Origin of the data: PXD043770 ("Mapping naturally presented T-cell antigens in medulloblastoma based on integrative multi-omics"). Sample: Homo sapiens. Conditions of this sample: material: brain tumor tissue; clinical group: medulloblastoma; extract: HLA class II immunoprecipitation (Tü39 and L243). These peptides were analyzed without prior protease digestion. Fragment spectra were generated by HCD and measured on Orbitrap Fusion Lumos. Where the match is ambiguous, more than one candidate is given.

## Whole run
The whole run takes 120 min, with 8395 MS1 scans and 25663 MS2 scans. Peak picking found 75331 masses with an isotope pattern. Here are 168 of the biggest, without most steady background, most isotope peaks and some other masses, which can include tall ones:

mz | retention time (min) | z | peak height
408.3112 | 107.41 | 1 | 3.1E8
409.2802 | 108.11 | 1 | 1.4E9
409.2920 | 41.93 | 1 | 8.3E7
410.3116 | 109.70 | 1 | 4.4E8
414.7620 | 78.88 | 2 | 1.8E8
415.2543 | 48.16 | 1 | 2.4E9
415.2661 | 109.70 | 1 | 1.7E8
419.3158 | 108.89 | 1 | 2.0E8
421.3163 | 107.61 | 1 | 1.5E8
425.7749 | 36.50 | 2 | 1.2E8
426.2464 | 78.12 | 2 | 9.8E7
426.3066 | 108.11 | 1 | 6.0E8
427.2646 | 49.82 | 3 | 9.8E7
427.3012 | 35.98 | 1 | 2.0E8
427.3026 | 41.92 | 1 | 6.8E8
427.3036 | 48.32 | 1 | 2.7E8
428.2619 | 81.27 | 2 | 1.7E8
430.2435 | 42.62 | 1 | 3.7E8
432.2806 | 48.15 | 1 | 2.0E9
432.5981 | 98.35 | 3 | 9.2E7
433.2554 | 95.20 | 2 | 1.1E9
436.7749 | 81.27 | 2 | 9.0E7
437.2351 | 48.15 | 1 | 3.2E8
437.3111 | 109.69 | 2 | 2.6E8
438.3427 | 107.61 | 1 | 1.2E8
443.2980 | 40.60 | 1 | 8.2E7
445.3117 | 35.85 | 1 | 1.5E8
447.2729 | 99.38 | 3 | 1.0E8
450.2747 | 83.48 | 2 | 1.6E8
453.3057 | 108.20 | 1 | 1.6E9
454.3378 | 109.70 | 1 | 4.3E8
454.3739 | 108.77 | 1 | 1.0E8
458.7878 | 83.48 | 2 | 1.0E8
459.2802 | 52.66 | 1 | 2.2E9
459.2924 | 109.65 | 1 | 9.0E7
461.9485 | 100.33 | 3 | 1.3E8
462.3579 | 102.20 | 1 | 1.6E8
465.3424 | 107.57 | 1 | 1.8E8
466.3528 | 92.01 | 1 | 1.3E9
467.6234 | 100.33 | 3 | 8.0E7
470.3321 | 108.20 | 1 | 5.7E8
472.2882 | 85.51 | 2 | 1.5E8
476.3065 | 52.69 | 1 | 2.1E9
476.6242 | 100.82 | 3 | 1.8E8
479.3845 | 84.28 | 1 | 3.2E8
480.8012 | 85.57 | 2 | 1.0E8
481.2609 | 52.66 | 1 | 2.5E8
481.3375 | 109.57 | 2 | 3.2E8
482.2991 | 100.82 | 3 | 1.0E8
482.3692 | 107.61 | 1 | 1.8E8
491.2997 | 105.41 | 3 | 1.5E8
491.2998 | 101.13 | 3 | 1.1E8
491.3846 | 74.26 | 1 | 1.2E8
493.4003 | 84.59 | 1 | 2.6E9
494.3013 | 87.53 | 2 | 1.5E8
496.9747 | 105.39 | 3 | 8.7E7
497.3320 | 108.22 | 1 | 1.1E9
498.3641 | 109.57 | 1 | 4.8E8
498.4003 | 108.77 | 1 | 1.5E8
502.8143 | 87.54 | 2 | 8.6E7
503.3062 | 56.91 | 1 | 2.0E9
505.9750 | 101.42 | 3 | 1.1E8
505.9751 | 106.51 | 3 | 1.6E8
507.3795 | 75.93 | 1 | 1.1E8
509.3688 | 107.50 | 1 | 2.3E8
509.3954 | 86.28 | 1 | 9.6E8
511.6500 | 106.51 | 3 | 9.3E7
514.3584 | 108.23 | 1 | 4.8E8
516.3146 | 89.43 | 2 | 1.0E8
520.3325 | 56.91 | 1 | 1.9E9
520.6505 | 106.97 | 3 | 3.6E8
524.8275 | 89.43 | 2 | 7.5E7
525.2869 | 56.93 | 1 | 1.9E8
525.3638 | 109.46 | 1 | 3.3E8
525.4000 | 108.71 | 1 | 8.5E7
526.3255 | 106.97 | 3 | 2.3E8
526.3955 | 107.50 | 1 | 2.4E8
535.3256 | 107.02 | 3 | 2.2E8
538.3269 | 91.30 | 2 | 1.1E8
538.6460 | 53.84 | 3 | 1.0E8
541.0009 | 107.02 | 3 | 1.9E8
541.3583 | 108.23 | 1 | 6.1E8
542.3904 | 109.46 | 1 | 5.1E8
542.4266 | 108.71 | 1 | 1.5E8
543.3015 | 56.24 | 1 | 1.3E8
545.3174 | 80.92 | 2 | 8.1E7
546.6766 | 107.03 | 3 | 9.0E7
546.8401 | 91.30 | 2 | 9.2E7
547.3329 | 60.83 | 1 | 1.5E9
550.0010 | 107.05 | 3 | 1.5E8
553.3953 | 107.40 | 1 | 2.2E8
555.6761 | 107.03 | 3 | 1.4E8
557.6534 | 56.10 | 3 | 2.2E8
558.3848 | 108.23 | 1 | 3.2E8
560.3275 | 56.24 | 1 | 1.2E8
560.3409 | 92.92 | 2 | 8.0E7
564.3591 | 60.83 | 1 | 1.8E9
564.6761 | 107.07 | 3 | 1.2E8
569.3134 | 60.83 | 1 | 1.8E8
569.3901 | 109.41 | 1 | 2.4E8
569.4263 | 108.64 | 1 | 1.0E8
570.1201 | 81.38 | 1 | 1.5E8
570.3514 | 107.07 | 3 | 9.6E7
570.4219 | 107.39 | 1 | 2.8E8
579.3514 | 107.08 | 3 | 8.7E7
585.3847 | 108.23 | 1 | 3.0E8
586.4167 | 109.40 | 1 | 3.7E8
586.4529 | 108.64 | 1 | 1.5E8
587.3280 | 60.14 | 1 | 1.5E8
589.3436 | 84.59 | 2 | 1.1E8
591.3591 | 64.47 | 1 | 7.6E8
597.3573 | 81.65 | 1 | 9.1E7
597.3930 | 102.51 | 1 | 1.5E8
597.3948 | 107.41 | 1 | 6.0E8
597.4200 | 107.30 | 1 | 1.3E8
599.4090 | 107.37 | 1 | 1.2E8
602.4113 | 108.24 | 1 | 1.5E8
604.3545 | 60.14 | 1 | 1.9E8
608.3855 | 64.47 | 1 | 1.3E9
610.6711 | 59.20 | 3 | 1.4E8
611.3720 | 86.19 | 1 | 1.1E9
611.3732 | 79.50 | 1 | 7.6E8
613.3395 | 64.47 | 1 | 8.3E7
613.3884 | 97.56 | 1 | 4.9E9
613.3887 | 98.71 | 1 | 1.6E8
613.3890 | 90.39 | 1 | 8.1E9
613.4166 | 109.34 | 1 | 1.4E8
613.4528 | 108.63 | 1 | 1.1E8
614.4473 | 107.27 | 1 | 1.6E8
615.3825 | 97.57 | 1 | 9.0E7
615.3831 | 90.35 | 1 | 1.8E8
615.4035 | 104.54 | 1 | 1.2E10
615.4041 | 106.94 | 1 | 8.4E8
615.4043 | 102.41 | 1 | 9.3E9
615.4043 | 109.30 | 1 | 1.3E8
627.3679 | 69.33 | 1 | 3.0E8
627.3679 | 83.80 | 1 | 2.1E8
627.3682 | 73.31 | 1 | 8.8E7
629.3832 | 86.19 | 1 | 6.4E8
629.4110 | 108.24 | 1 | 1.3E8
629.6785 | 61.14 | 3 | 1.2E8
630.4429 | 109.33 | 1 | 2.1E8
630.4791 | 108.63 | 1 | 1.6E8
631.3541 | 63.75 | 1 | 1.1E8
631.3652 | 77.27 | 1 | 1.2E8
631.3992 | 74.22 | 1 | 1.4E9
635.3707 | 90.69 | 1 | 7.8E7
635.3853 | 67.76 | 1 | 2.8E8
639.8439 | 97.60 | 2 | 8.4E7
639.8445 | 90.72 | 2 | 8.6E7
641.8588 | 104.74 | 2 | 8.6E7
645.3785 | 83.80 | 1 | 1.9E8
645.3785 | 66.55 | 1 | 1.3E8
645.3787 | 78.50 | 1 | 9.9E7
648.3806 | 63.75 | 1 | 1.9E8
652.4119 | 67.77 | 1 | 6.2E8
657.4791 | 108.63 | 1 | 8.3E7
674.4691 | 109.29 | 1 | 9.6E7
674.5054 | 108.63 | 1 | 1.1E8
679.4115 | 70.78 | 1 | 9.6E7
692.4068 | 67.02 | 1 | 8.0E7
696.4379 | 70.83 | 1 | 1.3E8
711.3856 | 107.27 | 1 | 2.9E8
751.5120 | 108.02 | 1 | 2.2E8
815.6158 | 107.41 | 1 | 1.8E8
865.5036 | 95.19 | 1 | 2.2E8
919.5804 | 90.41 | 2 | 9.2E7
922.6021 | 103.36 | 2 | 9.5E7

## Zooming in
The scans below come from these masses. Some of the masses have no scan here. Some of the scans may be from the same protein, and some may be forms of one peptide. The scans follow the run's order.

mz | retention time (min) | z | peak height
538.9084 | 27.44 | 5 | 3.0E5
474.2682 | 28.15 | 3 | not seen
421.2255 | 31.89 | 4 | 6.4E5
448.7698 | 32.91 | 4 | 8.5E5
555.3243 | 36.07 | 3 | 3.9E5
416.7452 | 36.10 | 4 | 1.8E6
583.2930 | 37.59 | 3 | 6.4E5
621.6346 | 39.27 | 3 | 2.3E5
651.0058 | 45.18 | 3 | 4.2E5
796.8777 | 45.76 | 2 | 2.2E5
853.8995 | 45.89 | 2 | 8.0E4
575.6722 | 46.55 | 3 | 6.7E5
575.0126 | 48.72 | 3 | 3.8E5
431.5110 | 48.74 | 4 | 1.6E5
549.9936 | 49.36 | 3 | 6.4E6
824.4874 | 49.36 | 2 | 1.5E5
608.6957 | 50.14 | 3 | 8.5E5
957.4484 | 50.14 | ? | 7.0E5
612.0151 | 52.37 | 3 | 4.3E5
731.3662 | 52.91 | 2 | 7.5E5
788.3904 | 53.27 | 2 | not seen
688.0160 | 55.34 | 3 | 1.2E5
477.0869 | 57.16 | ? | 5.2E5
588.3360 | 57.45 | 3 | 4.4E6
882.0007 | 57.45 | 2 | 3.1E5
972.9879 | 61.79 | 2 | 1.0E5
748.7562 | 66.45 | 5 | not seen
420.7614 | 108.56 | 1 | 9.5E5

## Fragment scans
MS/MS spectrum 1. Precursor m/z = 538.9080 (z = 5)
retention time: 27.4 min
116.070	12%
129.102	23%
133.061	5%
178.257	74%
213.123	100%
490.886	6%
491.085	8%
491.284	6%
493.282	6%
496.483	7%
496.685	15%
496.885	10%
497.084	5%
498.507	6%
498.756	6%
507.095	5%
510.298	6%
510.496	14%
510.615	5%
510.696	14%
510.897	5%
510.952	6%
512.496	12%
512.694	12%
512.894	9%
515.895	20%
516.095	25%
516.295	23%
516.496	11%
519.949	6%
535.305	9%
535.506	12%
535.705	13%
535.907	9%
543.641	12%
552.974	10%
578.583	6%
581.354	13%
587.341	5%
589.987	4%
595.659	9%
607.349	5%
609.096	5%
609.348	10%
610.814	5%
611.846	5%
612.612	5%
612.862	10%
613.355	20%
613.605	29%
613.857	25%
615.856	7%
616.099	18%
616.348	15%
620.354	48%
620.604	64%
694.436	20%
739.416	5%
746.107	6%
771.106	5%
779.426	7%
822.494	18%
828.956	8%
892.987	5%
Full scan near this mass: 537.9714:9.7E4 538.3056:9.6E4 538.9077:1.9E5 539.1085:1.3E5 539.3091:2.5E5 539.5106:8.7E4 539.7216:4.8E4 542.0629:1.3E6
Match: DQKKKEAKEKGTWVQLKRQPAPP 0.90
From: Large ribosomal subunit protein eL21 (RPL21, P46778)
Interpreted peaks:
- 116.070: y1
- 213.123: y2
- 493.282: y13(3+)
- 519.949: b13(3+)
- 535.305: p-H2O(5+)
- 535.506: p-NH3(5+)
- 535.705: p-NH3(5+) 13C
- 535.907: p-NH3(5+) 13C2
- 552.974: b14(3+)
- 595.659: b15(3+)
- 607.349: b10(2+)
- 739.416: y13(2+)
- 779.426: b13(2+)
- 828.956: b14(2+)
- 892.987: b15(2+)

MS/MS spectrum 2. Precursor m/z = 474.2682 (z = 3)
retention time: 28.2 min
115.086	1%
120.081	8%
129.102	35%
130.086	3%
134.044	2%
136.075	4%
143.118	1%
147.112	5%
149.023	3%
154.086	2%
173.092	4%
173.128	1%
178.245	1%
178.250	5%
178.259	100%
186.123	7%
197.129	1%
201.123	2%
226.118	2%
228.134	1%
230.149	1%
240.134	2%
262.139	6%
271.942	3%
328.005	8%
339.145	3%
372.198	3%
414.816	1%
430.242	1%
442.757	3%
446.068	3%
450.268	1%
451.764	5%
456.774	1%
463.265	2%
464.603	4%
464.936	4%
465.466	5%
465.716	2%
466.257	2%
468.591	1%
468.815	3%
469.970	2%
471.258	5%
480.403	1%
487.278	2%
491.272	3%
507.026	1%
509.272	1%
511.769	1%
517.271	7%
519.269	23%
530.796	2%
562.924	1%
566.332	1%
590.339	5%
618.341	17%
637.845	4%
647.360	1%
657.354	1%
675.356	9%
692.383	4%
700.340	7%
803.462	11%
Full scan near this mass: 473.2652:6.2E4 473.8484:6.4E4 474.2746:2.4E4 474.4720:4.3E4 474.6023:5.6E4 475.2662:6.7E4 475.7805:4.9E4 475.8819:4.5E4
Match: RAGSFVGKVSAVDK 0.99
From: Protocadherin Fat 4 (FAT4, Q6V0I7)
Interpreted peaks:
- 120.081: F immonium
- 129.102: y1-H2O
- 130.086: y1-NH3
- 147.112: y1
- 262.139: y2
- 372.198: b4
- 442.757: b9-H2O(2+)
- 451.764: b9(2+)
- 468.591: p-NH3(3+)
- 491.272: a5
- 519.269: b5
- 530.796: b11(2+)
- 590.339: a6
- 618.341: b6
- 637.845: b13(2+)
- 647.360: a7
- 657.354: b7-H2O
- 675.356: b7
- 803.462: b8

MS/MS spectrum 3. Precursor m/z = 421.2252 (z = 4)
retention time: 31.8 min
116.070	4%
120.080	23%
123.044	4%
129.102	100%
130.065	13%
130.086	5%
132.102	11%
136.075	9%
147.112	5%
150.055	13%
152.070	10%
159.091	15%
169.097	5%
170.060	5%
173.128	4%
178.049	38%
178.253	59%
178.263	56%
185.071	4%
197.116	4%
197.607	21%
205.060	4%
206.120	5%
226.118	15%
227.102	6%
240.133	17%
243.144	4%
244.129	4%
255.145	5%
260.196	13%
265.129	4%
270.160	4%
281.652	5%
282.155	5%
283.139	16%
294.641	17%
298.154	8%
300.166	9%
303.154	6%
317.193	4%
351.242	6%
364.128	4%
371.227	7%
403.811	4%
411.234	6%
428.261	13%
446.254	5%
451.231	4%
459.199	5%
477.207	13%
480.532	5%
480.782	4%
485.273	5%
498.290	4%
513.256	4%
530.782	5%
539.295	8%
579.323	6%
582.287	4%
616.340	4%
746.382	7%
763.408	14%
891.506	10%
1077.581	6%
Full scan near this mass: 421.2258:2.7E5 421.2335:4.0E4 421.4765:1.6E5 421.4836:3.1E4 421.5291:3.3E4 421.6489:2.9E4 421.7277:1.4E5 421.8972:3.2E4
Match: PGPAAGPGGTRSPRAGYL 0.90
From: Rho GTPase-activating protein SYDE1 (SYDE1, Q6ZW31)
Interpreted peaks:
- 132.102: y1
- 136.075: Y immonium
- 281.652: y5-NH3(2+)
- 451.231: b6
- 530.782: y10-NH3(2+)
- 539.295: y10(2+)
- 579.323: y5
- 616.340: y12(2+)
- 746.382: y7-NH3
- 763.408: y7
- 1077.581: y10

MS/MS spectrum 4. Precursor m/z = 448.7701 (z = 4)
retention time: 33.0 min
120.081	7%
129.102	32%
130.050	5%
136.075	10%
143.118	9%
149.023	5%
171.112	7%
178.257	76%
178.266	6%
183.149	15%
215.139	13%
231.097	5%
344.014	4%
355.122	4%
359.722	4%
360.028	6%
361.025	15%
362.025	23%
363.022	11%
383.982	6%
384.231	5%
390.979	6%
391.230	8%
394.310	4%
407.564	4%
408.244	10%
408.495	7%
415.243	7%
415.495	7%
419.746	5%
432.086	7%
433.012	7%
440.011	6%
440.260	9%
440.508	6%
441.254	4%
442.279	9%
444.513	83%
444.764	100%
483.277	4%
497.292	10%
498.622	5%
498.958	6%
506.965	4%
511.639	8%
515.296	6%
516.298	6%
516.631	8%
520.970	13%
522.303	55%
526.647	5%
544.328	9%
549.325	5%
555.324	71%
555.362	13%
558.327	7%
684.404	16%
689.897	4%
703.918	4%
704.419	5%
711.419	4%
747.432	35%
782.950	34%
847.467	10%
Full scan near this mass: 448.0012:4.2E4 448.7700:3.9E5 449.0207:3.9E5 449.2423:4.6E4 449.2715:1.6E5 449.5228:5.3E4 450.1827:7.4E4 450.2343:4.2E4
Match: KVASFRKKYELRAPV 0.99
From: Phosphatidylethanolamine-binding protein 1 (PEBP1, P30086)
Interpreted peaks:
- 120.081: F immonium
- 136.075: Y immonium
- 143.118: internal VA-CO
- 171.112: internal VA
- 215.139: y2
- 442.279: y4
- 444.513: p-NH3(4+)
- 444.764: p-NH3(4+) 13C
- 498.622: y12(3+)
- 498.958: y12(3+) 13C
- 515.296: b5-H2O
- 522.303: y13(3+)
- 526.647: b13(3+)
- 555.324: y14(3+)
- 555.362: y5
- 684.404: y6
- 703.918: y11(2+)
- 704.419: y11(2+) 13C
- 747.432: y12(2+)
- 782.950: y13(2+)
- 847.467: y7

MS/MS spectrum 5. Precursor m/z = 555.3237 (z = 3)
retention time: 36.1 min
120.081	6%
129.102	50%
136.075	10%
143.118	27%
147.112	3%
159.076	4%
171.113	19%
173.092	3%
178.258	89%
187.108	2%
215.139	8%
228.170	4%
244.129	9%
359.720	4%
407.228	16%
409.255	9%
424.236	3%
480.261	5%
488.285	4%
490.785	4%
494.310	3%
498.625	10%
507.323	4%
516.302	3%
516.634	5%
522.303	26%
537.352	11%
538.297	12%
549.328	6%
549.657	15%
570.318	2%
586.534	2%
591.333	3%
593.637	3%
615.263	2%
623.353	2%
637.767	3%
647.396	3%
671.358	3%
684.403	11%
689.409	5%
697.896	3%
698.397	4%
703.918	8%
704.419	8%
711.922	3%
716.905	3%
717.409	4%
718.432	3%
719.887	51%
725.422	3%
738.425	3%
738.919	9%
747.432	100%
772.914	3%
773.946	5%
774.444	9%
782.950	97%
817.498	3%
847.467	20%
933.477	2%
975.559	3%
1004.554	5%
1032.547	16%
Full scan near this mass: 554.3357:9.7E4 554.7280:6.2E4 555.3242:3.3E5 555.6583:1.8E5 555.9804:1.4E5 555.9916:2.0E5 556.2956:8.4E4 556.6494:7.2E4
Compared with scan 4, the neutral mass is about 128.10 Da lighter. The peaks in common include scan 4's y2, y6, y7, y11(2+), y12(2+), y12(3+), y13(2+) and y13(3+).
Match: VASFRKKYELRAPV 0.90
From: Phosphatidylethanolamine-binding protein 1 (PEBP1, P30086)
Interpreted peaks:
- 120.081: F immonium
- 136.075: Y immonium
- 143.118: a2
- 159.076: internal AS
- 171.113: b2
- 215.139: y2
- 409.255: b7(2+)
- 424.236: y7(2+)
- 488.285: y8(2+)
- 490.785: b8(2+)
- 498.625: y12(3+)
- 522.303: y13(3+)
- 684.403: y6
- 689.409: b6
- 703.918: y11(2+)
- 704.419: y11(2+) 13C
- 716.905: b12-NH3(2+)
- 717.409: b12-NH3(2+) 13C
- 725.422: b12(2+)
- 738.425: y12-H2O(2+)
- 738.919: y12-NH3(2+)
- 747.432: y12(2+)
- 773.946: b13(2+)
- 774.444: y13-NH3(2+)
- 782.950: y13(2+)
- 817.498: b7
- 847.467: y7
- 975.559: y8

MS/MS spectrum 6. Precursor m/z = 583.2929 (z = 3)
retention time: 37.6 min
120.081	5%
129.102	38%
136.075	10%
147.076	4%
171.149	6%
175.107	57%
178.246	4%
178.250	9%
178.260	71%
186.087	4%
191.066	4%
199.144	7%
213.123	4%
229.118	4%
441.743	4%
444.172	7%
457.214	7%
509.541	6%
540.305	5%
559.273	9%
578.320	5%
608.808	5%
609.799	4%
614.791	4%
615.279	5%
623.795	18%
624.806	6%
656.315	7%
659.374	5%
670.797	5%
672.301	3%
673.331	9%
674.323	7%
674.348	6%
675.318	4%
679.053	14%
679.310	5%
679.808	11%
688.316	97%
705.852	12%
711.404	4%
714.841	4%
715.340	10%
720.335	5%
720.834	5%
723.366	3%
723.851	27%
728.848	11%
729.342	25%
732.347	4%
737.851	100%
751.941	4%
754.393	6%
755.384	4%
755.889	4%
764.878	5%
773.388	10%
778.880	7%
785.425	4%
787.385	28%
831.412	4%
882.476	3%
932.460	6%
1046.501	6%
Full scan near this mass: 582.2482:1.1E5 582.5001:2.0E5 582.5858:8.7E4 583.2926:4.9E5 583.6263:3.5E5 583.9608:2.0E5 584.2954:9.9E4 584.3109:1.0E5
Match: RNGEKM[+15.9949]SINAEEVVVG 0.99
From: Sodium/potassium-transporting ATPase subunit alpha-1 (ATP1A1, P05023)
Interpreted peaks:
- 171.149: internal VV-CO
- 175.107: y2
- 186.087: internal NA
- 199.144: internal VV
- 229.118: internal EV
- 444.172: internal NAEE
- 457.214: b4
- 559.273: b10(2+)
- 614.791: b11-H2O(2+)
- 615.279: b11-NH3(2+)
- 623.795: b11(2+)
- 679.310: b12-H2O(2+)
- 679.808: b12-NH3(2+)
- 688.316: b12(2+)
- 728.848: b13-H2O(2+)
- 729.342: b13-NH3(2+)
- 732.347: b6
- 737.851: b13(2+)
- 787.385: b14(2+)
- 932.460: b8
- 1046.501: b9

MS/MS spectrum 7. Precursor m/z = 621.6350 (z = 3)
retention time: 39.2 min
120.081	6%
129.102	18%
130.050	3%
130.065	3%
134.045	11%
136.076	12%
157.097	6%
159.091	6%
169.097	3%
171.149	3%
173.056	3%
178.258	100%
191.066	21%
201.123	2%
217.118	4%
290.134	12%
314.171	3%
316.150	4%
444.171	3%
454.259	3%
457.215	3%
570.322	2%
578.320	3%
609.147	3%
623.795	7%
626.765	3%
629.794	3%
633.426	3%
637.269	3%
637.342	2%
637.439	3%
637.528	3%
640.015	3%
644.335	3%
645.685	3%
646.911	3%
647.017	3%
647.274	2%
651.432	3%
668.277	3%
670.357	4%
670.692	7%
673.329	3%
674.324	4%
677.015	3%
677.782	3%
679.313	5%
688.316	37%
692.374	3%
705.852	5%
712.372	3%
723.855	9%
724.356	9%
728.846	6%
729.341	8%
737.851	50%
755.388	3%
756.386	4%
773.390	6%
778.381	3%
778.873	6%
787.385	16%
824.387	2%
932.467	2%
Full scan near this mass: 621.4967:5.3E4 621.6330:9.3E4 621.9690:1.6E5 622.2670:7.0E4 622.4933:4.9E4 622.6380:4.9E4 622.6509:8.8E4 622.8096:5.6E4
Relative to scan 6, the neutral mass is about 115.03 Da heavier. Recurring here: that scan's b4, b8, b11(2+), b12(2+), b13(2+) and b14(2+). Shifted by that mass: scan 6's y2 to 290.134 (y3 here).
Match: RNGEKM[+15.9949]SINAEEVVVGD 0.99
From: Sodium/potassium-transporting ATPase subunit alpha-1 (ATP1A1, P05023)
Interpreted peaks:
- 134.045: y1
- 173.056: y2-H2O
- 191.066: y2
- 290.134: y3
- 444.171: internal NAEE
- 457.215: b4
- 623.795: b11(2+)
- 679.313: b12-H2O(2+)
- 688.316: b12(2+)
- 728.846: b13-H2O(2+)
- 729.341: b13-NH3(2+)
- 737.851: b13(2+)
- 778.381: b14-H2O(2+)
- 778.873: b14-NH3(2+)
- 787.385: b14(2+)
- 932.467: b8

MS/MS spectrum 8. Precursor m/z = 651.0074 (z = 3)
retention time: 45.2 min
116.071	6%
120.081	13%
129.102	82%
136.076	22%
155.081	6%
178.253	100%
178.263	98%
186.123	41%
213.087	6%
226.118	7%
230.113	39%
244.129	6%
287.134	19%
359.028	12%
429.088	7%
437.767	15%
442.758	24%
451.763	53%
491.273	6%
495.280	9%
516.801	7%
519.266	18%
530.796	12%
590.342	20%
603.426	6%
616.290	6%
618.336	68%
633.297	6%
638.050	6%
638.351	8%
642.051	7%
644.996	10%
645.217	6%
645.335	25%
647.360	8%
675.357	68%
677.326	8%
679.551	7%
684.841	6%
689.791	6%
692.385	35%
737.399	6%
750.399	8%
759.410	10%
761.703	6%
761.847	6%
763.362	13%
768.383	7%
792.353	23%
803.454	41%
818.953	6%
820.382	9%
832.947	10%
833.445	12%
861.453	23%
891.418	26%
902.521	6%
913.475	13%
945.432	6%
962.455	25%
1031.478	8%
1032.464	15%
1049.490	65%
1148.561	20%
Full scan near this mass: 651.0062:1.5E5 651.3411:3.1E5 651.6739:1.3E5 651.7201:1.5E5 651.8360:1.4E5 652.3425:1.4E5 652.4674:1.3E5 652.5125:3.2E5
Against scan 2, the neutral mass is about 530.22 Da heavier. The peaks in common include scan 2's b5, b6, b7, b8, b9(2+) and b11(2+). Moved by the same mass: scan 2's y1 to 677.326 (y6 here), y2 to 792.353 (y7 here).
Match: RAGSFVGKVSAVDKDFGPN 0.99
From: Protocadherin Fat 4 (FAT4, Q6V0I7)
Interpreted peaks:
- 120.081: F immonium
- 155.081: internal GP
- 186.123: internal GK
- 213.087: y2-NH3
- 230.113: y2
- 244.129: internal DK
- 287.134: y3
- 442.758: b9-H2O(2+)
- 451.763: b9(2+)
- 491.273: a5
- 495.280: b10(2+)
- 519.266: b5
- 530.796: b11(2+)
- 590.342: a6
- 618.336: b6
- 644.996: p-H2O(3+)
- 645.335: p-NH3(3+)
- 647.360: a7
- 675.357: b7
- 677.326: y6
- 750.399: b15-H2O(2+)
- 759.410: b15(2+)
- 792.353: y7
- 803.454: b8
- 832.947: b16(2+)
- 833.445: b16(2+) 13C
- 861.453: b17(2+)
- 891.418: y8
- 902.521: b9
- 945.432: y9-NH3
- 962.455: y9
- 1031.478: y10-H2O
- 1032.464: y10-NH3
- 1049.490: y10
- 1148.561: y11

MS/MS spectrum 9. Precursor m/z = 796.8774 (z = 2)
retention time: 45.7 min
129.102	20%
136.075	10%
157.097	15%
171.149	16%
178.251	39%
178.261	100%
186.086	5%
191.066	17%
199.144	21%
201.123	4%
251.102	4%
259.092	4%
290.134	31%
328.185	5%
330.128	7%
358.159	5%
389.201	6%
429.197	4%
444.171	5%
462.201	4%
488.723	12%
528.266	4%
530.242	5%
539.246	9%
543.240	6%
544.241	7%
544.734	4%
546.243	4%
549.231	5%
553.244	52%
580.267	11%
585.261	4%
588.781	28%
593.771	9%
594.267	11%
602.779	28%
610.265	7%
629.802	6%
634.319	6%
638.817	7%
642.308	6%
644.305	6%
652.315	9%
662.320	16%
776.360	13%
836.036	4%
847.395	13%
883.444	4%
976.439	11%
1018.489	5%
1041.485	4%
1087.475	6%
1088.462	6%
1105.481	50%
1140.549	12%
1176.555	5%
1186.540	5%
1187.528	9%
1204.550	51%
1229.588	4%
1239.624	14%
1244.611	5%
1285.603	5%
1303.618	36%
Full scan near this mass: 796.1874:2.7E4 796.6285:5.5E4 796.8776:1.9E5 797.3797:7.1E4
Against scan 7, this peptide measures about 270.14 Da lighter. Shared peaks include that scan's y2 and y3. Moved by the same mass, divided by the ion's charge: scan 7's b8 to 662.320 (b6 here), b11(2+) to 488.723 (b9(2+) here), b12(2+) to 553.244 (b10(2+) here), b13(2+) to 602.779 (b11(2+) here), b14(2+) to 652.315 (b12(2+) here).
Match: GEKM[+15.9949]SINAEEVVVGD 0.99
From: Sodium/potassium-transporting ATPase subunit alpha-1 (ATP1A1, P05023)
Interpreted peaks:
- 129.102: internal VG-CO
- 157.097: internal VG
- 171.149: internal VV-CO
- 186.086: internal NA
- 191.066: y2
- 199.144: internal VV
- 201.123: internal SI
- 259.092: internal EE
- 290.134: y3
- 328.185: internal EVV
- 330.128: internal AEE
- 358.159: internal EEV
- 389.201: y4
- 429.197: internal AEEV
- 444.171: internal NAEE
- 462.201: b4
- 488.723: b9(2+)
- 544.241: b10-H2O(2+)
- 544.734: b10-NH3(2+)
- 549.231: b5
- 553.244: b10(2+)
- 593.771: b11-H2O(2+)
- 594.267: b11-NH3(2+)
- 602.779: b11(2+)
- 634.319: a6
- 644.305: b6-H2O
- 652.315: b12(2+)
- 662.320: b6
- 776.360: b7
- 847.395: b8
- 976.439: b9
- 1041.485: b10-CH4SO
- 1087.475: b10-H2O
- 1088.462: b10-NH3
- 1105.481: b10
- 1140.549: b11-CH4SO
- 1176.555: a11
- 1186.540: b11-H2O
- 1187.528: b11-NH3
- 1204.550: b11
- 1239.624: b12-CH4SO
- 1285.603: b12-H2O
- 1303.618: b12

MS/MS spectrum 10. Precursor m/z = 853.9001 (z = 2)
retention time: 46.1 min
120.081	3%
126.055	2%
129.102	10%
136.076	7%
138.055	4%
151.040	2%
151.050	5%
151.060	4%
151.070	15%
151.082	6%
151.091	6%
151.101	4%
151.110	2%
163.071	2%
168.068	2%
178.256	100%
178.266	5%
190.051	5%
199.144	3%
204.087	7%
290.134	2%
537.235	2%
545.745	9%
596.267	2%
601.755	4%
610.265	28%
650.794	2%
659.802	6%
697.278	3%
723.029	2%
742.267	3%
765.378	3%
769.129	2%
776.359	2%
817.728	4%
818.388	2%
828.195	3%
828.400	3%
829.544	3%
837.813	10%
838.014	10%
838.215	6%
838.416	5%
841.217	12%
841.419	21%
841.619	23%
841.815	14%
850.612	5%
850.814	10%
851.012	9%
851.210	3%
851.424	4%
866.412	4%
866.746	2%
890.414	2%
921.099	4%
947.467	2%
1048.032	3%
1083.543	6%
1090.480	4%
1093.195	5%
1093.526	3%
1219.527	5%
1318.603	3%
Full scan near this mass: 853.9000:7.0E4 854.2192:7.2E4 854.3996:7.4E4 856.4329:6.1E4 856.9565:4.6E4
Compared with scan 9, this peptide measures about 114.05 Da heavier. Shared peaks include that scan's y3. Shifted by that mass, divided by the ion's charge: that scan's b6 to 776.359 (b7 here), b7 to 890.414 (b8 here), b9 to 1090.480 (b10 here), b9(2+) to 545.745 (b10(2+) here), b10 to 1219.527 (b11 here).
Match: NGEKM[+15.9949]SINAEEVVVGD 0.90
From: Sodium/potassium-transporting ATPase subunit alpha-1 (ATP1A1, P05023)
Interpreted peaks:
- 290.134: y3
- 537.235: b10-NH3(2+)
- 545.745: b10(2+)
- 601.755: b11-NH3(2+)
- 610.265: b11(2+)
- 650.794: b12-H2O(2+)
- 659.802: b12(2+)
- 776.359: b7
- 890.414: b8
- 1090.480: b10
- 1219.527: b11
- 1318.603: b12

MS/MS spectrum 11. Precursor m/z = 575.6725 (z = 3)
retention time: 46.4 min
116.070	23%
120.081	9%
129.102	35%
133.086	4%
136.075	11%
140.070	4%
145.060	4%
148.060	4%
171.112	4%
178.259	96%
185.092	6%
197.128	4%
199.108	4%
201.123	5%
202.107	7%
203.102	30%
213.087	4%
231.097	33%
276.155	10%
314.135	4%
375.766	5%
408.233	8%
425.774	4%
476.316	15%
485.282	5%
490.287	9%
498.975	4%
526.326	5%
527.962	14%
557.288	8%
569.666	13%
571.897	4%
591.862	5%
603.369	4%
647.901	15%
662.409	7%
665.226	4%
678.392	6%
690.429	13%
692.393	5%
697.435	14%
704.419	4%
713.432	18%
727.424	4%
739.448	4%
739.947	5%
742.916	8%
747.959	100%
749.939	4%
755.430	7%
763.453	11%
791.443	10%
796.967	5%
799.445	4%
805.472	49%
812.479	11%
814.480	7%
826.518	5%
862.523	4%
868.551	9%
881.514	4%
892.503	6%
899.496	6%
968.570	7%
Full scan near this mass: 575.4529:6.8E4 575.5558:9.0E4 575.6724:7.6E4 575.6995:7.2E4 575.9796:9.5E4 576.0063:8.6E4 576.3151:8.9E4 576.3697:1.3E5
Match: TETVLRQAIAERIKP 0.99
From: Elongation factor 2 (EEF2, P13639)
Interpreted peaks:
- 116.070: y1
- 201.123: internal TV
- 203.102: a2
- 213.087: b2-H2O
- 231.097: b2
- 314.135: b3-H2O
- 498.975: y13(3+)
- 569.666: p-H2O(3+)
- 647.901: y11(2+)
- 697.435: y12(2+)
- 713.432: y6
- 739.448: y13-NH3(2+)
- 739.947: y13-NH3(2+) 13C
- 747.959: y13(2+)
- 805.472: b14(2+)
- 812.479: y14(2+)
- 826.518: y7
- 899.496: b8
Looks chimeric with: SGPTTYKVTSTLTIKE (3+), giving b2 145.060, y1 148.060, y2 276.155, y4 490.287, y5 603.369, y6 704.419, y8 892.503

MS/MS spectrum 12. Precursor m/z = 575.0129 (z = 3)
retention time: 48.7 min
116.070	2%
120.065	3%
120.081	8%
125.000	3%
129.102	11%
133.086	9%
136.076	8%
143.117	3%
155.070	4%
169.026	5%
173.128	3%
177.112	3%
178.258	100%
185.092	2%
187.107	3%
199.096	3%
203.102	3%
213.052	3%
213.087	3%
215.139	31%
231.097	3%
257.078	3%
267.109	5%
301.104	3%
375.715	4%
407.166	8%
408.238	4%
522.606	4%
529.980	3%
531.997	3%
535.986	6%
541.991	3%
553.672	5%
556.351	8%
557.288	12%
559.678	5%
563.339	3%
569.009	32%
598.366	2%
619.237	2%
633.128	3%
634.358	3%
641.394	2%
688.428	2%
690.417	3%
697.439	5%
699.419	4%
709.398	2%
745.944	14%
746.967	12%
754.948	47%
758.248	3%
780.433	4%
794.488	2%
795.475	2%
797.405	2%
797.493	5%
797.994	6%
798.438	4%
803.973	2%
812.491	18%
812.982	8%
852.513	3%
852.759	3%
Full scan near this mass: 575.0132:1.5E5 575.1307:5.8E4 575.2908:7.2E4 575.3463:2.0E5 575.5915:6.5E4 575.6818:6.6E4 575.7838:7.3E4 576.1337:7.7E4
Match: ETVLRQAIAERIKPV 0.99
From: Elongation factor 2 (EEF2, P13639)
Interpreted peaks:
- 203.102: a2
- 213.087: b2-H2O
- 215.139: y2
- 231.097: b2
- 531.997: y14(3+)
- 569.009: p-H2O(3+)
- 634.358: b11(2+)
- 688.428: y12-H2O(2+)
- 697.439: y12(2+)
- 709.398: b6-H2O
- 745.944: b13-H2O(2+)
- 746.967: y13(2+)
- 754.948: b13(2+)
- 780.433: b7-H2O
- 794.488: y7-H2O
- 795.475: y7-NH3
- 797.493: y14(2+)
- 797.994: y14(2+) 13C
- 798.438: b7
- 812.491: y7

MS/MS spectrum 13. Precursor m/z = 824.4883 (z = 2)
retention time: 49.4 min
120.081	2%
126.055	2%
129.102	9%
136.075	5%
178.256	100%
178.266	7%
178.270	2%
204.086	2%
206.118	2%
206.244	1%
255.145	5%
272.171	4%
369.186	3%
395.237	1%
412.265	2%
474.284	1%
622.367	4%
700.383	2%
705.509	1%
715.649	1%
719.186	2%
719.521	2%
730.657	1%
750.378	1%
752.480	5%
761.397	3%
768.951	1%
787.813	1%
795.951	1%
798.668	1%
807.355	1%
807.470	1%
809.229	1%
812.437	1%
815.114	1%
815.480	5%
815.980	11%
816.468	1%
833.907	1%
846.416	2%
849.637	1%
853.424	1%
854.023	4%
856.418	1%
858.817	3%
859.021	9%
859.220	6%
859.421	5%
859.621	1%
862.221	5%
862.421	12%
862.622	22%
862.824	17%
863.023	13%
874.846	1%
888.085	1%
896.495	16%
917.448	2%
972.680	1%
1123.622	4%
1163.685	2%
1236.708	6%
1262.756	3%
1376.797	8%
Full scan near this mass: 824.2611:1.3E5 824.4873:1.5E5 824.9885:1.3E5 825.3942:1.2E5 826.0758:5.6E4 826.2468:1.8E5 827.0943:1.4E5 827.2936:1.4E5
Match: IAARLNIPVSQVNPR 0.99
From: Sodium/potassium-transporting ATPase subunit alpha-1 (ATP1A1, P05023) (or a close relative)
Interpreted peaks:
- 255.145: y2-NH3
- 272.171: y2
- 369.186: y3-NH3
- 395.237: b4-NH3
- 412.265: b4
- 622.367: b6-NH3
- 700.383: y6
- 752.480: b7
- 815.480: p-H2O(2+)
- 815.980: p-NH3(2+)
- 896.495: y8
- 1123.622: y10
- 1163.685: b11
- 1236.708: y11
- 1262.756: b12
- 1376.797: b13

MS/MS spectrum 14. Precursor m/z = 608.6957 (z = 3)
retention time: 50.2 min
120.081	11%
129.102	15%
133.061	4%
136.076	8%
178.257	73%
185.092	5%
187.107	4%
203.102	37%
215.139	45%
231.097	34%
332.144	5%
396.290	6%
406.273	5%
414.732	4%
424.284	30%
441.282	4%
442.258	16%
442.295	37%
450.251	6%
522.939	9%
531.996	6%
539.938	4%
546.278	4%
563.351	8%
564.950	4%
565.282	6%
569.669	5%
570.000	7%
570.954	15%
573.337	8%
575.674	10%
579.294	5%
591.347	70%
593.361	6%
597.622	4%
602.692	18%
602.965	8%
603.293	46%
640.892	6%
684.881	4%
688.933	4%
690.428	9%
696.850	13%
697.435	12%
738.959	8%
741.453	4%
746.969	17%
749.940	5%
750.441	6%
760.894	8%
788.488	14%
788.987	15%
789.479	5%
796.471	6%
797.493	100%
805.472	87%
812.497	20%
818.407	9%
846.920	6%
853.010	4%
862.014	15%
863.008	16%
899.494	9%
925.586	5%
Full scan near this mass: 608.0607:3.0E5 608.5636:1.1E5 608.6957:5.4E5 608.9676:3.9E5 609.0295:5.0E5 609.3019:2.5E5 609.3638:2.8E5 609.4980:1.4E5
Relative to scan 11, the neutral mass is about 99.07 Da heavier. The peaks in common include that scan's b2, b8 and b14(2+). Moved by the same mass, divided by the ion's charge: scan 11's y1 to 215.139 (y2 here), y6 to 812.497 (y7 here), y7 to 925.586 (y8 here), y11(2+) to 697.435 (y12(2+) here), y12(2+) to 746.969 (y13(2+) here).
Match: TETVLRQAIAERIKPV 0.99
From: Elongation factor 2 (EEF2, P13639)
Interpreted peaks:
- 203.102: a2
- 215.139: y2
- 231.097: b2
- 332.144: b3
- 414.732: b7(2+)
- 450.251: b8(2+)
- 531.996: y14(3+)
- 602.692: p-H2O(3+)
- 640.892: y11(2+)
- 684.881: b12(2+)
- 697.435: y12(2+)
- 746.969: y13(2+)
- 788.488: y14-H2O(2+)
- 788.987: y14-H2O(2+) 13C
- 796.471: b14-H2O(2+)
- 797.493: y14(2+)
- 805.472: b14(2+)
- 812.497: y7
- 853.010: y15-H2O(2+)
- 862.014: y15(2+)
- 899.494: b8
- 925.586: y8

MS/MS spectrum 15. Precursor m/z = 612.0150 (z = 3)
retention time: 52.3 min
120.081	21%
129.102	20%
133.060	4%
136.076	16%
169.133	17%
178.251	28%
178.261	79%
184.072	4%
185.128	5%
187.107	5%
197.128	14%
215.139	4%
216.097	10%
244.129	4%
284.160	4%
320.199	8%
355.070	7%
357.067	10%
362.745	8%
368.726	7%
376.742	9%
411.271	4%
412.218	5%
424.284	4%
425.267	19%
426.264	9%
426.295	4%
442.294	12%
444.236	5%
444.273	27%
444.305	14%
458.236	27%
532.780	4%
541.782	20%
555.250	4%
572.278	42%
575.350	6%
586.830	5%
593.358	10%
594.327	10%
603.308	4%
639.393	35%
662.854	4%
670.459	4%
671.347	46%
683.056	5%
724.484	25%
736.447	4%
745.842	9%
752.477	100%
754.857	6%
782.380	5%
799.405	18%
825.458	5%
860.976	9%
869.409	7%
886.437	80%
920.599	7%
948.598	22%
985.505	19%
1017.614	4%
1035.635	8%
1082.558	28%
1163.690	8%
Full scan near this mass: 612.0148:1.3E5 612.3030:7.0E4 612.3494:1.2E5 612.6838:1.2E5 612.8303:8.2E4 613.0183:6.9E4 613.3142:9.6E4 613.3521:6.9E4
Relative to scan 13, the neutral mass is about 186.06 Da heavier. Shared peaks include that scan's b7 and b11. Moved by the same mass: that scan's y2 to 458.236 (y4 here), y6 to 886.437 (y8 here), y8 to 1082.558 (y10 here).
Match: IAARLNIPVSQVNPRDA 0.99
From: Sodium/potassium-transporting ATPase subunit alpha-1 (ATP1A1, P05023) (or a close relative)
Interpreted peaks:
- 169.133: internal PV-CO
- 185.128: b2
- 187.107: internal VS
- 197.128: internal PV
- 216.097: internal SQ
- 284.160: internal PVS
- 320.199: b6(2+)
- 376.742: b7(2+)
- 412.218: internal PVSQ
- 425.267: b8(2+)
- 458.236: y4
- 532.780: y10-H2O(2+)
- 541.782: y10(2+)
- 555.250: y5-NH3
- 572.278: y5
- 639.393: b6
- 671.347: y6
- 724.484: a7
- 752.477: b7
- 782.380: y7-NH3
- 799.405: y7
- 825.458: y15(2+)
- 860.976: y16(2+)
- 869.409: y8-NH3
- 886.437: y8
- 920.599: a9
- 948.598: b9
- 985.505: y9
- 1017.614: b10-H2O
- 1035.635: b10
- 1082.558: y10
- 1163.690: b11

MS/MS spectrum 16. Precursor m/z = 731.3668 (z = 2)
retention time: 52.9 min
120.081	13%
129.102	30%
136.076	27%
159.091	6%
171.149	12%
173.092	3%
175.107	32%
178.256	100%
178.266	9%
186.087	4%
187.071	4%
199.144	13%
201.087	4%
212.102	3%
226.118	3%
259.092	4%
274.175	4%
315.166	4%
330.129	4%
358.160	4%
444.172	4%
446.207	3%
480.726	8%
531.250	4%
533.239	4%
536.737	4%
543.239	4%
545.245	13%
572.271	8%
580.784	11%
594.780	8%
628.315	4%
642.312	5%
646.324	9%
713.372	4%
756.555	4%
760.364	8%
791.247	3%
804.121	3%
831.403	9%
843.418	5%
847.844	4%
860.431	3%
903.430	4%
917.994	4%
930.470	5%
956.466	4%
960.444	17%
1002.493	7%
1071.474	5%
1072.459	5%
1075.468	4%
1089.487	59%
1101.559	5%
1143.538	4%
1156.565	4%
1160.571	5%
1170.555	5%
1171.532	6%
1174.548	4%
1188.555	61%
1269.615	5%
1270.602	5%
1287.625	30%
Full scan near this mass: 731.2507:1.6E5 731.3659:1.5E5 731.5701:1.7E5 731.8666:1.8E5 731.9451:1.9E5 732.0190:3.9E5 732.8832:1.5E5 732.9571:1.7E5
Relative to scan 6, this peptide measures about 286.14 Da lighter. The peaks in common include that scan's y2. Moved by the same mass, divided by the ion's charge: scan 6's b6 to 446.207 (b4 here), b8 to 646.324 (b6 here), b9 to 760.364 (b7 here), b11(2+) to 480.726 (b9(2+) here), b12(2+) to 545.245 (b10(2+) here).
Match: GEKMSINAEEVVVG 0.99
From: Sodium/potassium-transporting ATPase subunit alpha-1 (ATP1A1, P05023)
Interpreted peaks:
- 171.149: internal VV-CO
- 173.092: internal AE-CO
- 175.107: y2
- 186.087: internal NA
- 187.071: b2
- 199.144: internal VV
- 201.087: internal AE
- 259.092: internal EE
- 274.175: y3
- 315.166: b3
- 330.129: internal AEE
- 358.160: internal EEV
- 444.172: internal NAEE
- 446.207: b4
- 480.726: b9(2+)
- 533.239: b5
- 536.737: b10-NH3(2+)
- 545.245: b10(2+)
- 594.780: b11(2+)
- 628.315: b6-H2O
- 646.324: b6
- 760.364: b7
- 831.403: b8
- 960.444: b9
- 1071.474: b10-H2O
- 1072.459: b10-NH3
- 1089.487: b10
- 1170.555: b11-H2O
- 1171.532: b11-NH3
- 1188.555: b11
- 1269.615: b12-H2O
- 1270.602: b12-NH3
- 1287.625: b12

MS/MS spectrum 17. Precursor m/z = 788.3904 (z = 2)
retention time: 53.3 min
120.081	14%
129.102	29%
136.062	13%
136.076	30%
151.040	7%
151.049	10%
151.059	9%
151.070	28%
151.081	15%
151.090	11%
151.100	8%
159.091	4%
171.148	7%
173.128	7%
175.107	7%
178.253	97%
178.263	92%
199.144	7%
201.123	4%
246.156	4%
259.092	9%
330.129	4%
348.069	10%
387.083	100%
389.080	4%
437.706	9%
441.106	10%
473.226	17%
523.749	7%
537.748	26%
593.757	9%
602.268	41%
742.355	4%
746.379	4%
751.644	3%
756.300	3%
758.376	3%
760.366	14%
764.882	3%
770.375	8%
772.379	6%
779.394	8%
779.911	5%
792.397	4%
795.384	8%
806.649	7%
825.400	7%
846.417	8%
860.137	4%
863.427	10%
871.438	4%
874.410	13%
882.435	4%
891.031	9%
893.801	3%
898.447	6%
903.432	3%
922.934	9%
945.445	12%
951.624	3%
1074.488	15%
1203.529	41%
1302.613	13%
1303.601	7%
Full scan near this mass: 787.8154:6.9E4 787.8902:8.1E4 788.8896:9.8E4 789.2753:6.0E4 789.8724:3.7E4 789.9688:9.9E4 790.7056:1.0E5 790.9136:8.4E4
Relative to scan 16, the neutral mass is about 114.05 Da heavier. Recurring here: scan 16's y2. Shifted by that mass, divided by the ion's charge: scan 16's b6 to 760.366 (b7 here), b7 to 874.410 (b8 here), b8 to 945.445 (b9 here), b9 to 1074.488 (b10 here), b9(2+) to 537.748 (b10(2+) here).
Match: NGEKMSINAEEVVVG 0.99
From: Sodium/potassium-transporting ATPase subunit alpha-1 (ATP1A1, P05023)
Interpreted peaks:
- 175.107: y2
- 330.129: internal AEE
- 437.706: b8(2+)
- 473.226: b9(2+)
- 537.748: b10(2+)
- 593.757: b11-NH3(2+)
- 602.268: b11(2+)
- 742.355: b7-H2O
- 760.366: b7
- 846.417: a8
- 874.410: b8
- 945.445: b9
- 1074.488: b10
- 1203.529: b11

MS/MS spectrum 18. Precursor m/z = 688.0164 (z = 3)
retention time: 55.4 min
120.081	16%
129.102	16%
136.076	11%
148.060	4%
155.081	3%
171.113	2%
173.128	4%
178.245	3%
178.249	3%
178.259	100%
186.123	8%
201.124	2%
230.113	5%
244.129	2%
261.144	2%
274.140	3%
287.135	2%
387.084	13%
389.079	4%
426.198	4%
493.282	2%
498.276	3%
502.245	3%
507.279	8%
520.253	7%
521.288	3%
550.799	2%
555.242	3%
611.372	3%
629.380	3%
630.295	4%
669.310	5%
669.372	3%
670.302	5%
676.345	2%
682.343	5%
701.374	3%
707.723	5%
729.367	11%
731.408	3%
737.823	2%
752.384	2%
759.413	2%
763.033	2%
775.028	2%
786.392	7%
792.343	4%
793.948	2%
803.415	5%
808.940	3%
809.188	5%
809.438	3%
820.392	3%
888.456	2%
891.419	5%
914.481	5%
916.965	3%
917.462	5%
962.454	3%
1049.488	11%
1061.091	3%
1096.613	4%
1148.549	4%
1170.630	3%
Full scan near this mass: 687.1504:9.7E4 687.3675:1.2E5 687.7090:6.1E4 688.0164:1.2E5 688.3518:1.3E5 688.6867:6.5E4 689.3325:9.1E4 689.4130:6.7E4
Relative to scan 8, the neutral mass is about 111.03 Da heavier. Shared peaks include scan 8's y2, y3, y7, y8, y9, y10 and y11. Shifted by that mass, divided by the ion's charge: that scan's b5 to 630.295 (b6 here), b6 to 729.367 (b7 here), b7 to 786.392 (b8 here), b8 to 914.481 (b9 here), b9(2+) to 507.279 (b10(2+) here).
Match: [-17.0265]-QRAGSFVGKVSAVDKDFGPN 0.99
From: Protocadherin Fat 4 (FAT4, Q6V0I7)
Interpreted peaks:
- 120.081: F immonium
- 230.113: y2
- 287.135: y3
- 498.276: b10-H2O(2+)
- 507.279: b10(2+)
- 550.799: b11(2+)
- 630.295: b6
- 682.343: p-NH3(3+)
- 701.374: a7
- 729.367: b7
- 786.392: b8
- 792.343: y7
- 888.456: b17(2+)
- 891.419: y8
- 914.481: b9
- 916.965: b18(2+)
- 917.462: b18(2+) 13C
- 962.454: y9
- 1049.488: y10
- 1148.549: y11

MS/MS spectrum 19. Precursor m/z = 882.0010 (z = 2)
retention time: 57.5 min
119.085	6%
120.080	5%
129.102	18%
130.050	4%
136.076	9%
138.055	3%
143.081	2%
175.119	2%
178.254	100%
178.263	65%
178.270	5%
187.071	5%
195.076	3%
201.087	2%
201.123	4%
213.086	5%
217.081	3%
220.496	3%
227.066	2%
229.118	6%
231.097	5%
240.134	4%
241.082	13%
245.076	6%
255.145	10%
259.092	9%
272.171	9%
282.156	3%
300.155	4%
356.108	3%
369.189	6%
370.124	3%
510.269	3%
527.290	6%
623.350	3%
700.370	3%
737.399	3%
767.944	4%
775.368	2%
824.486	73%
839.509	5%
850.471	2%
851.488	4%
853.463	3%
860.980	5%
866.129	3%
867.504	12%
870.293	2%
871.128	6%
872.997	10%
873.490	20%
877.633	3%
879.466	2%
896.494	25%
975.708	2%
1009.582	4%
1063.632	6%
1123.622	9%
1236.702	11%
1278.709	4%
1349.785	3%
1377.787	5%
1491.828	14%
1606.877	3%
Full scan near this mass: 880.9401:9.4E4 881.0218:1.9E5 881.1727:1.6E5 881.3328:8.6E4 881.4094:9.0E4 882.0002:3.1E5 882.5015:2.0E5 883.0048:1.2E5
Against scan 13, the neutral mass is about 115.03 Da heavier. Recurring here: that scan's y2, y6, y8, y10 and y11. Moved by the same mass: that scan's b4 to 527.290 (b5 here), b7 to 867.504 (b8 here), b11 to 1278.709 (b12 here), b12 to 1377.787 (b13 here), b13 to 1491.828 (b14 here).
Match: DIAARLNIPVSQVNPR 0.99
From: Sodium/potassium-transporting ATPase subunit alpha-1 (ATP1A1, P05023) (or a close relative)
Interpreted peaks:
- 143.081: internal AA
- 175.119: y1
- 201.123: a2
- 229.118: b2
- 255.145: y2-NH3
- 272.171: y2
- 300.155: b3
- 369.189: y3-NH3
- 510.269: b5-NH3
- 527.290: b5
- 623.350: b6-NH3
- 700.370: y6
- 737.399: b7-NH3
- 767.944: y14(2+)
- 824.486: y15(2+)
- 839.509: a8
- 850.471: b8-NH3
- 867.504: b8
- 872.997: p-H2O(2+)
- 873.490: p-NH3(2+)
- 879.466: y8-NH3
- 896.494: y8
- 1009.582: y9
- 1063.632: b10
- 1123.622: y10
- 1236.702: y11
- 1278.709: b12
- 1349.785: a13
- 1377.787: b13
- 1491.828: b14

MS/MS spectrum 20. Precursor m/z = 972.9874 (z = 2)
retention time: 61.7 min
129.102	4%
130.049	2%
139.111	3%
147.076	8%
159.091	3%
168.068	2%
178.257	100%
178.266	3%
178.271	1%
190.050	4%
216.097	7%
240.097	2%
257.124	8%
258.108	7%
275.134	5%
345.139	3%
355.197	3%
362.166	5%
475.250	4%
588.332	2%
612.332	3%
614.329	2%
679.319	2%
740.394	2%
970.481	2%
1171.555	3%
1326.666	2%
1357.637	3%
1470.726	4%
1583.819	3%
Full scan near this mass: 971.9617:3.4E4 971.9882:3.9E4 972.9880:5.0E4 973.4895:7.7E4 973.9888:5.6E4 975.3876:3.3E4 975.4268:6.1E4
Match: GSPEKLQETSNWLLSQQ 0.99
From: Complement C4-A (C4A, P0C0L4) (or a close relative)
Interpreted peaks:
- 130.049: y1-NH3
- 147.076: y1
- 159.091: W immonium
- 257.124: y2-H2O
- 258.108: y2-NH3
- 275.134: y2
- 345.139: y3-NH3
- 355.197: internal PEK
- 362.166: y3
- 475.250: y4
- 588.332: y5
- 612.332: b6
- 679.319: b12(2+)
- 740.394: b7
- 970.481: b9
- 1171.555: b11
- 1357.637: b12
- 1470.726: b13
- 1583.819: b14

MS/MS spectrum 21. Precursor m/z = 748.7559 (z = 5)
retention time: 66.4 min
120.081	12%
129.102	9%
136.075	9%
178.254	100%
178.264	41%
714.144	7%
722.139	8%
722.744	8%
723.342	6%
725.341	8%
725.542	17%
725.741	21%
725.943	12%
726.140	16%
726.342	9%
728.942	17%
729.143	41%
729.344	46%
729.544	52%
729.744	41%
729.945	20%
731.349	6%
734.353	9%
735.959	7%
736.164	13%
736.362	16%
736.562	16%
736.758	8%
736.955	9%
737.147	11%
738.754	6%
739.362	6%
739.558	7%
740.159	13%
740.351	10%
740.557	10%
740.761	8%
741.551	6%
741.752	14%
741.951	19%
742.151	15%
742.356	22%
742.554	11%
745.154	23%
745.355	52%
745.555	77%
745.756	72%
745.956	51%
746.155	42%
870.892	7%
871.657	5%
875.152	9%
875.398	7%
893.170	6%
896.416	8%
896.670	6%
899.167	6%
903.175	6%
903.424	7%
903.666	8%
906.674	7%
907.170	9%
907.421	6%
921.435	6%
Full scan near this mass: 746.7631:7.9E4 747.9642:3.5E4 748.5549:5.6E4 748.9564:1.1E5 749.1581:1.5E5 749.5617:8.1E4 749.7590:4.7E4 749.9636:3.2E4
Match: no peptide assigned

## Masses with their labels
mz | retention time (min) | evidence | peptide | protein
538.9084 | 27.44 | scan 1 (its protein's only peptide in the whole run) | DQKKKEAKEKGTWVQLKRQPAPP | RPL21 (rests on one peptide)
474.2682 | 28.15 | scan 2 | RAGSFVGKVSAVDK | FAT4
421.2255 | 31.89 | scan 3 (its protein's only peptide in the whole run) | PGPAAGPGGTRSPRAGYL | SYDE1 (rests on one peptide)
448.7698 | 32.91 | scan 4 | KVASFRKKYELRAPV | PEBP1
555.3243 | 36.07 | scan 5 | VASFRKKYELRAPV | PEBP1
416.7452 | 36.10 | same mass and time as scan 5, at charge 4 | VASFRKKYELRAPV | PEBP1
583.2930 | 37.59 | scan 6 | RNGEKM[+15.9949]SINAEEVVVG | ATP1A1
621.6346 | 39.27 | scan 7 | RNGEKM[+15.9949]SINAEEVVVGD | ATP1A1
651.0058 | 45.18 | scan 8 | RAGSFVGKVSAVDKDFGPN | FAT4
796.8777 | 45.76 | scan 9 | GEKM[+15.9949]SINAEEVVVGD | ATP1A1
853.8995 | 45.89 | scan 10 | NGEKM[+15.9949]SINAEEVVVGD | ATP1A1
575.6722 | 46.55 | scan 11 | TETVLRQAIAERIKP | EEF2
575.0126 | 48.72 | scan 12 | ETVLRQAIAERIKPV | EEF2
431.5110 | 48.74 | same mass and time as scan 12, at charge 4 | ETVLRQAIAERIKPV | EEF2
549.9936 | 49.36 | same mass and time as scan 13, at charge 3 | IAARLNIPVSQVNPR | ATP1A1 (or a close relative)
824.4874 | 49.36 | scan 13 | IAARLNIPVSQVNPR | ATP1A1 (or a close relative)
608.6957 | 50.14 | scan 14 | TETVLRQAIAERIKPV | EEF2
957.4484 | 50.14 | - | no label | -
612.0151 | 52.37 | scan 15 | IAARLNIPVSQVNPRDA | ATP1A1 (or a close relative)
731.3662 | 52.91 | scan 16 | GEKMSINAEEVVVG | ATP1A1
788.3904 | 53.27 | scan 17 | NGEKMSINAEEVVVG | ATP1A1
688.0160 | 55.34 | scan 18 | [-17.0265]-QRAGSFVGKVSAVDKDFGPN | FAT4
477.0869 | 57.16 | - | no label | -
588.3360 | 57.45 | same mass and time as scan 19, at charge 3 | DIAARLNIPVSQVNPR | ATP1A1 (or a close relative)
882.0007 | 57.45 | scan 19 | DIAARLNIPVSQVNPR | ATP1A1 (or a close relative)
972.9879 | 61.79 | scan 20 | GSPEKLQETSNWLLSQQ | C4A (or a close relative)
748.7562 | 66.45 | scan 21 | no label | -
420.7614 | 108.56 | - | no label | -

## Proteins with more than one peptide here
- Scans 2, 8 and 18: 3 peptides of Protocadherin Fat 4 (FAT4, Q6V0I7). These scans cover residues 1113-1132 of its 4981 residues.
- Scans 4 and 5: 2 peptides of Phosphatidylethanolamine-binding protein 1 (PEBP1, P30086). These scans cover residues 150-164 of its 187 residues.
- Scans 6, 7, 9, 10, 13, 15, 16, 17 and 19: 9 peptides of Sodium/potassium-transporting ATPase subunit alpha-1 (ATP1A1, P05023). These scans cover residues 173-189 and 643-660 of its 1023 residues. 3 of the peptides could also come from a close relative.
- Scans 11, 12 and 14: 3 peptides of Elongation factor 2 (EEF2, P13639). These scans cover residues 139-154 of its 858 residues.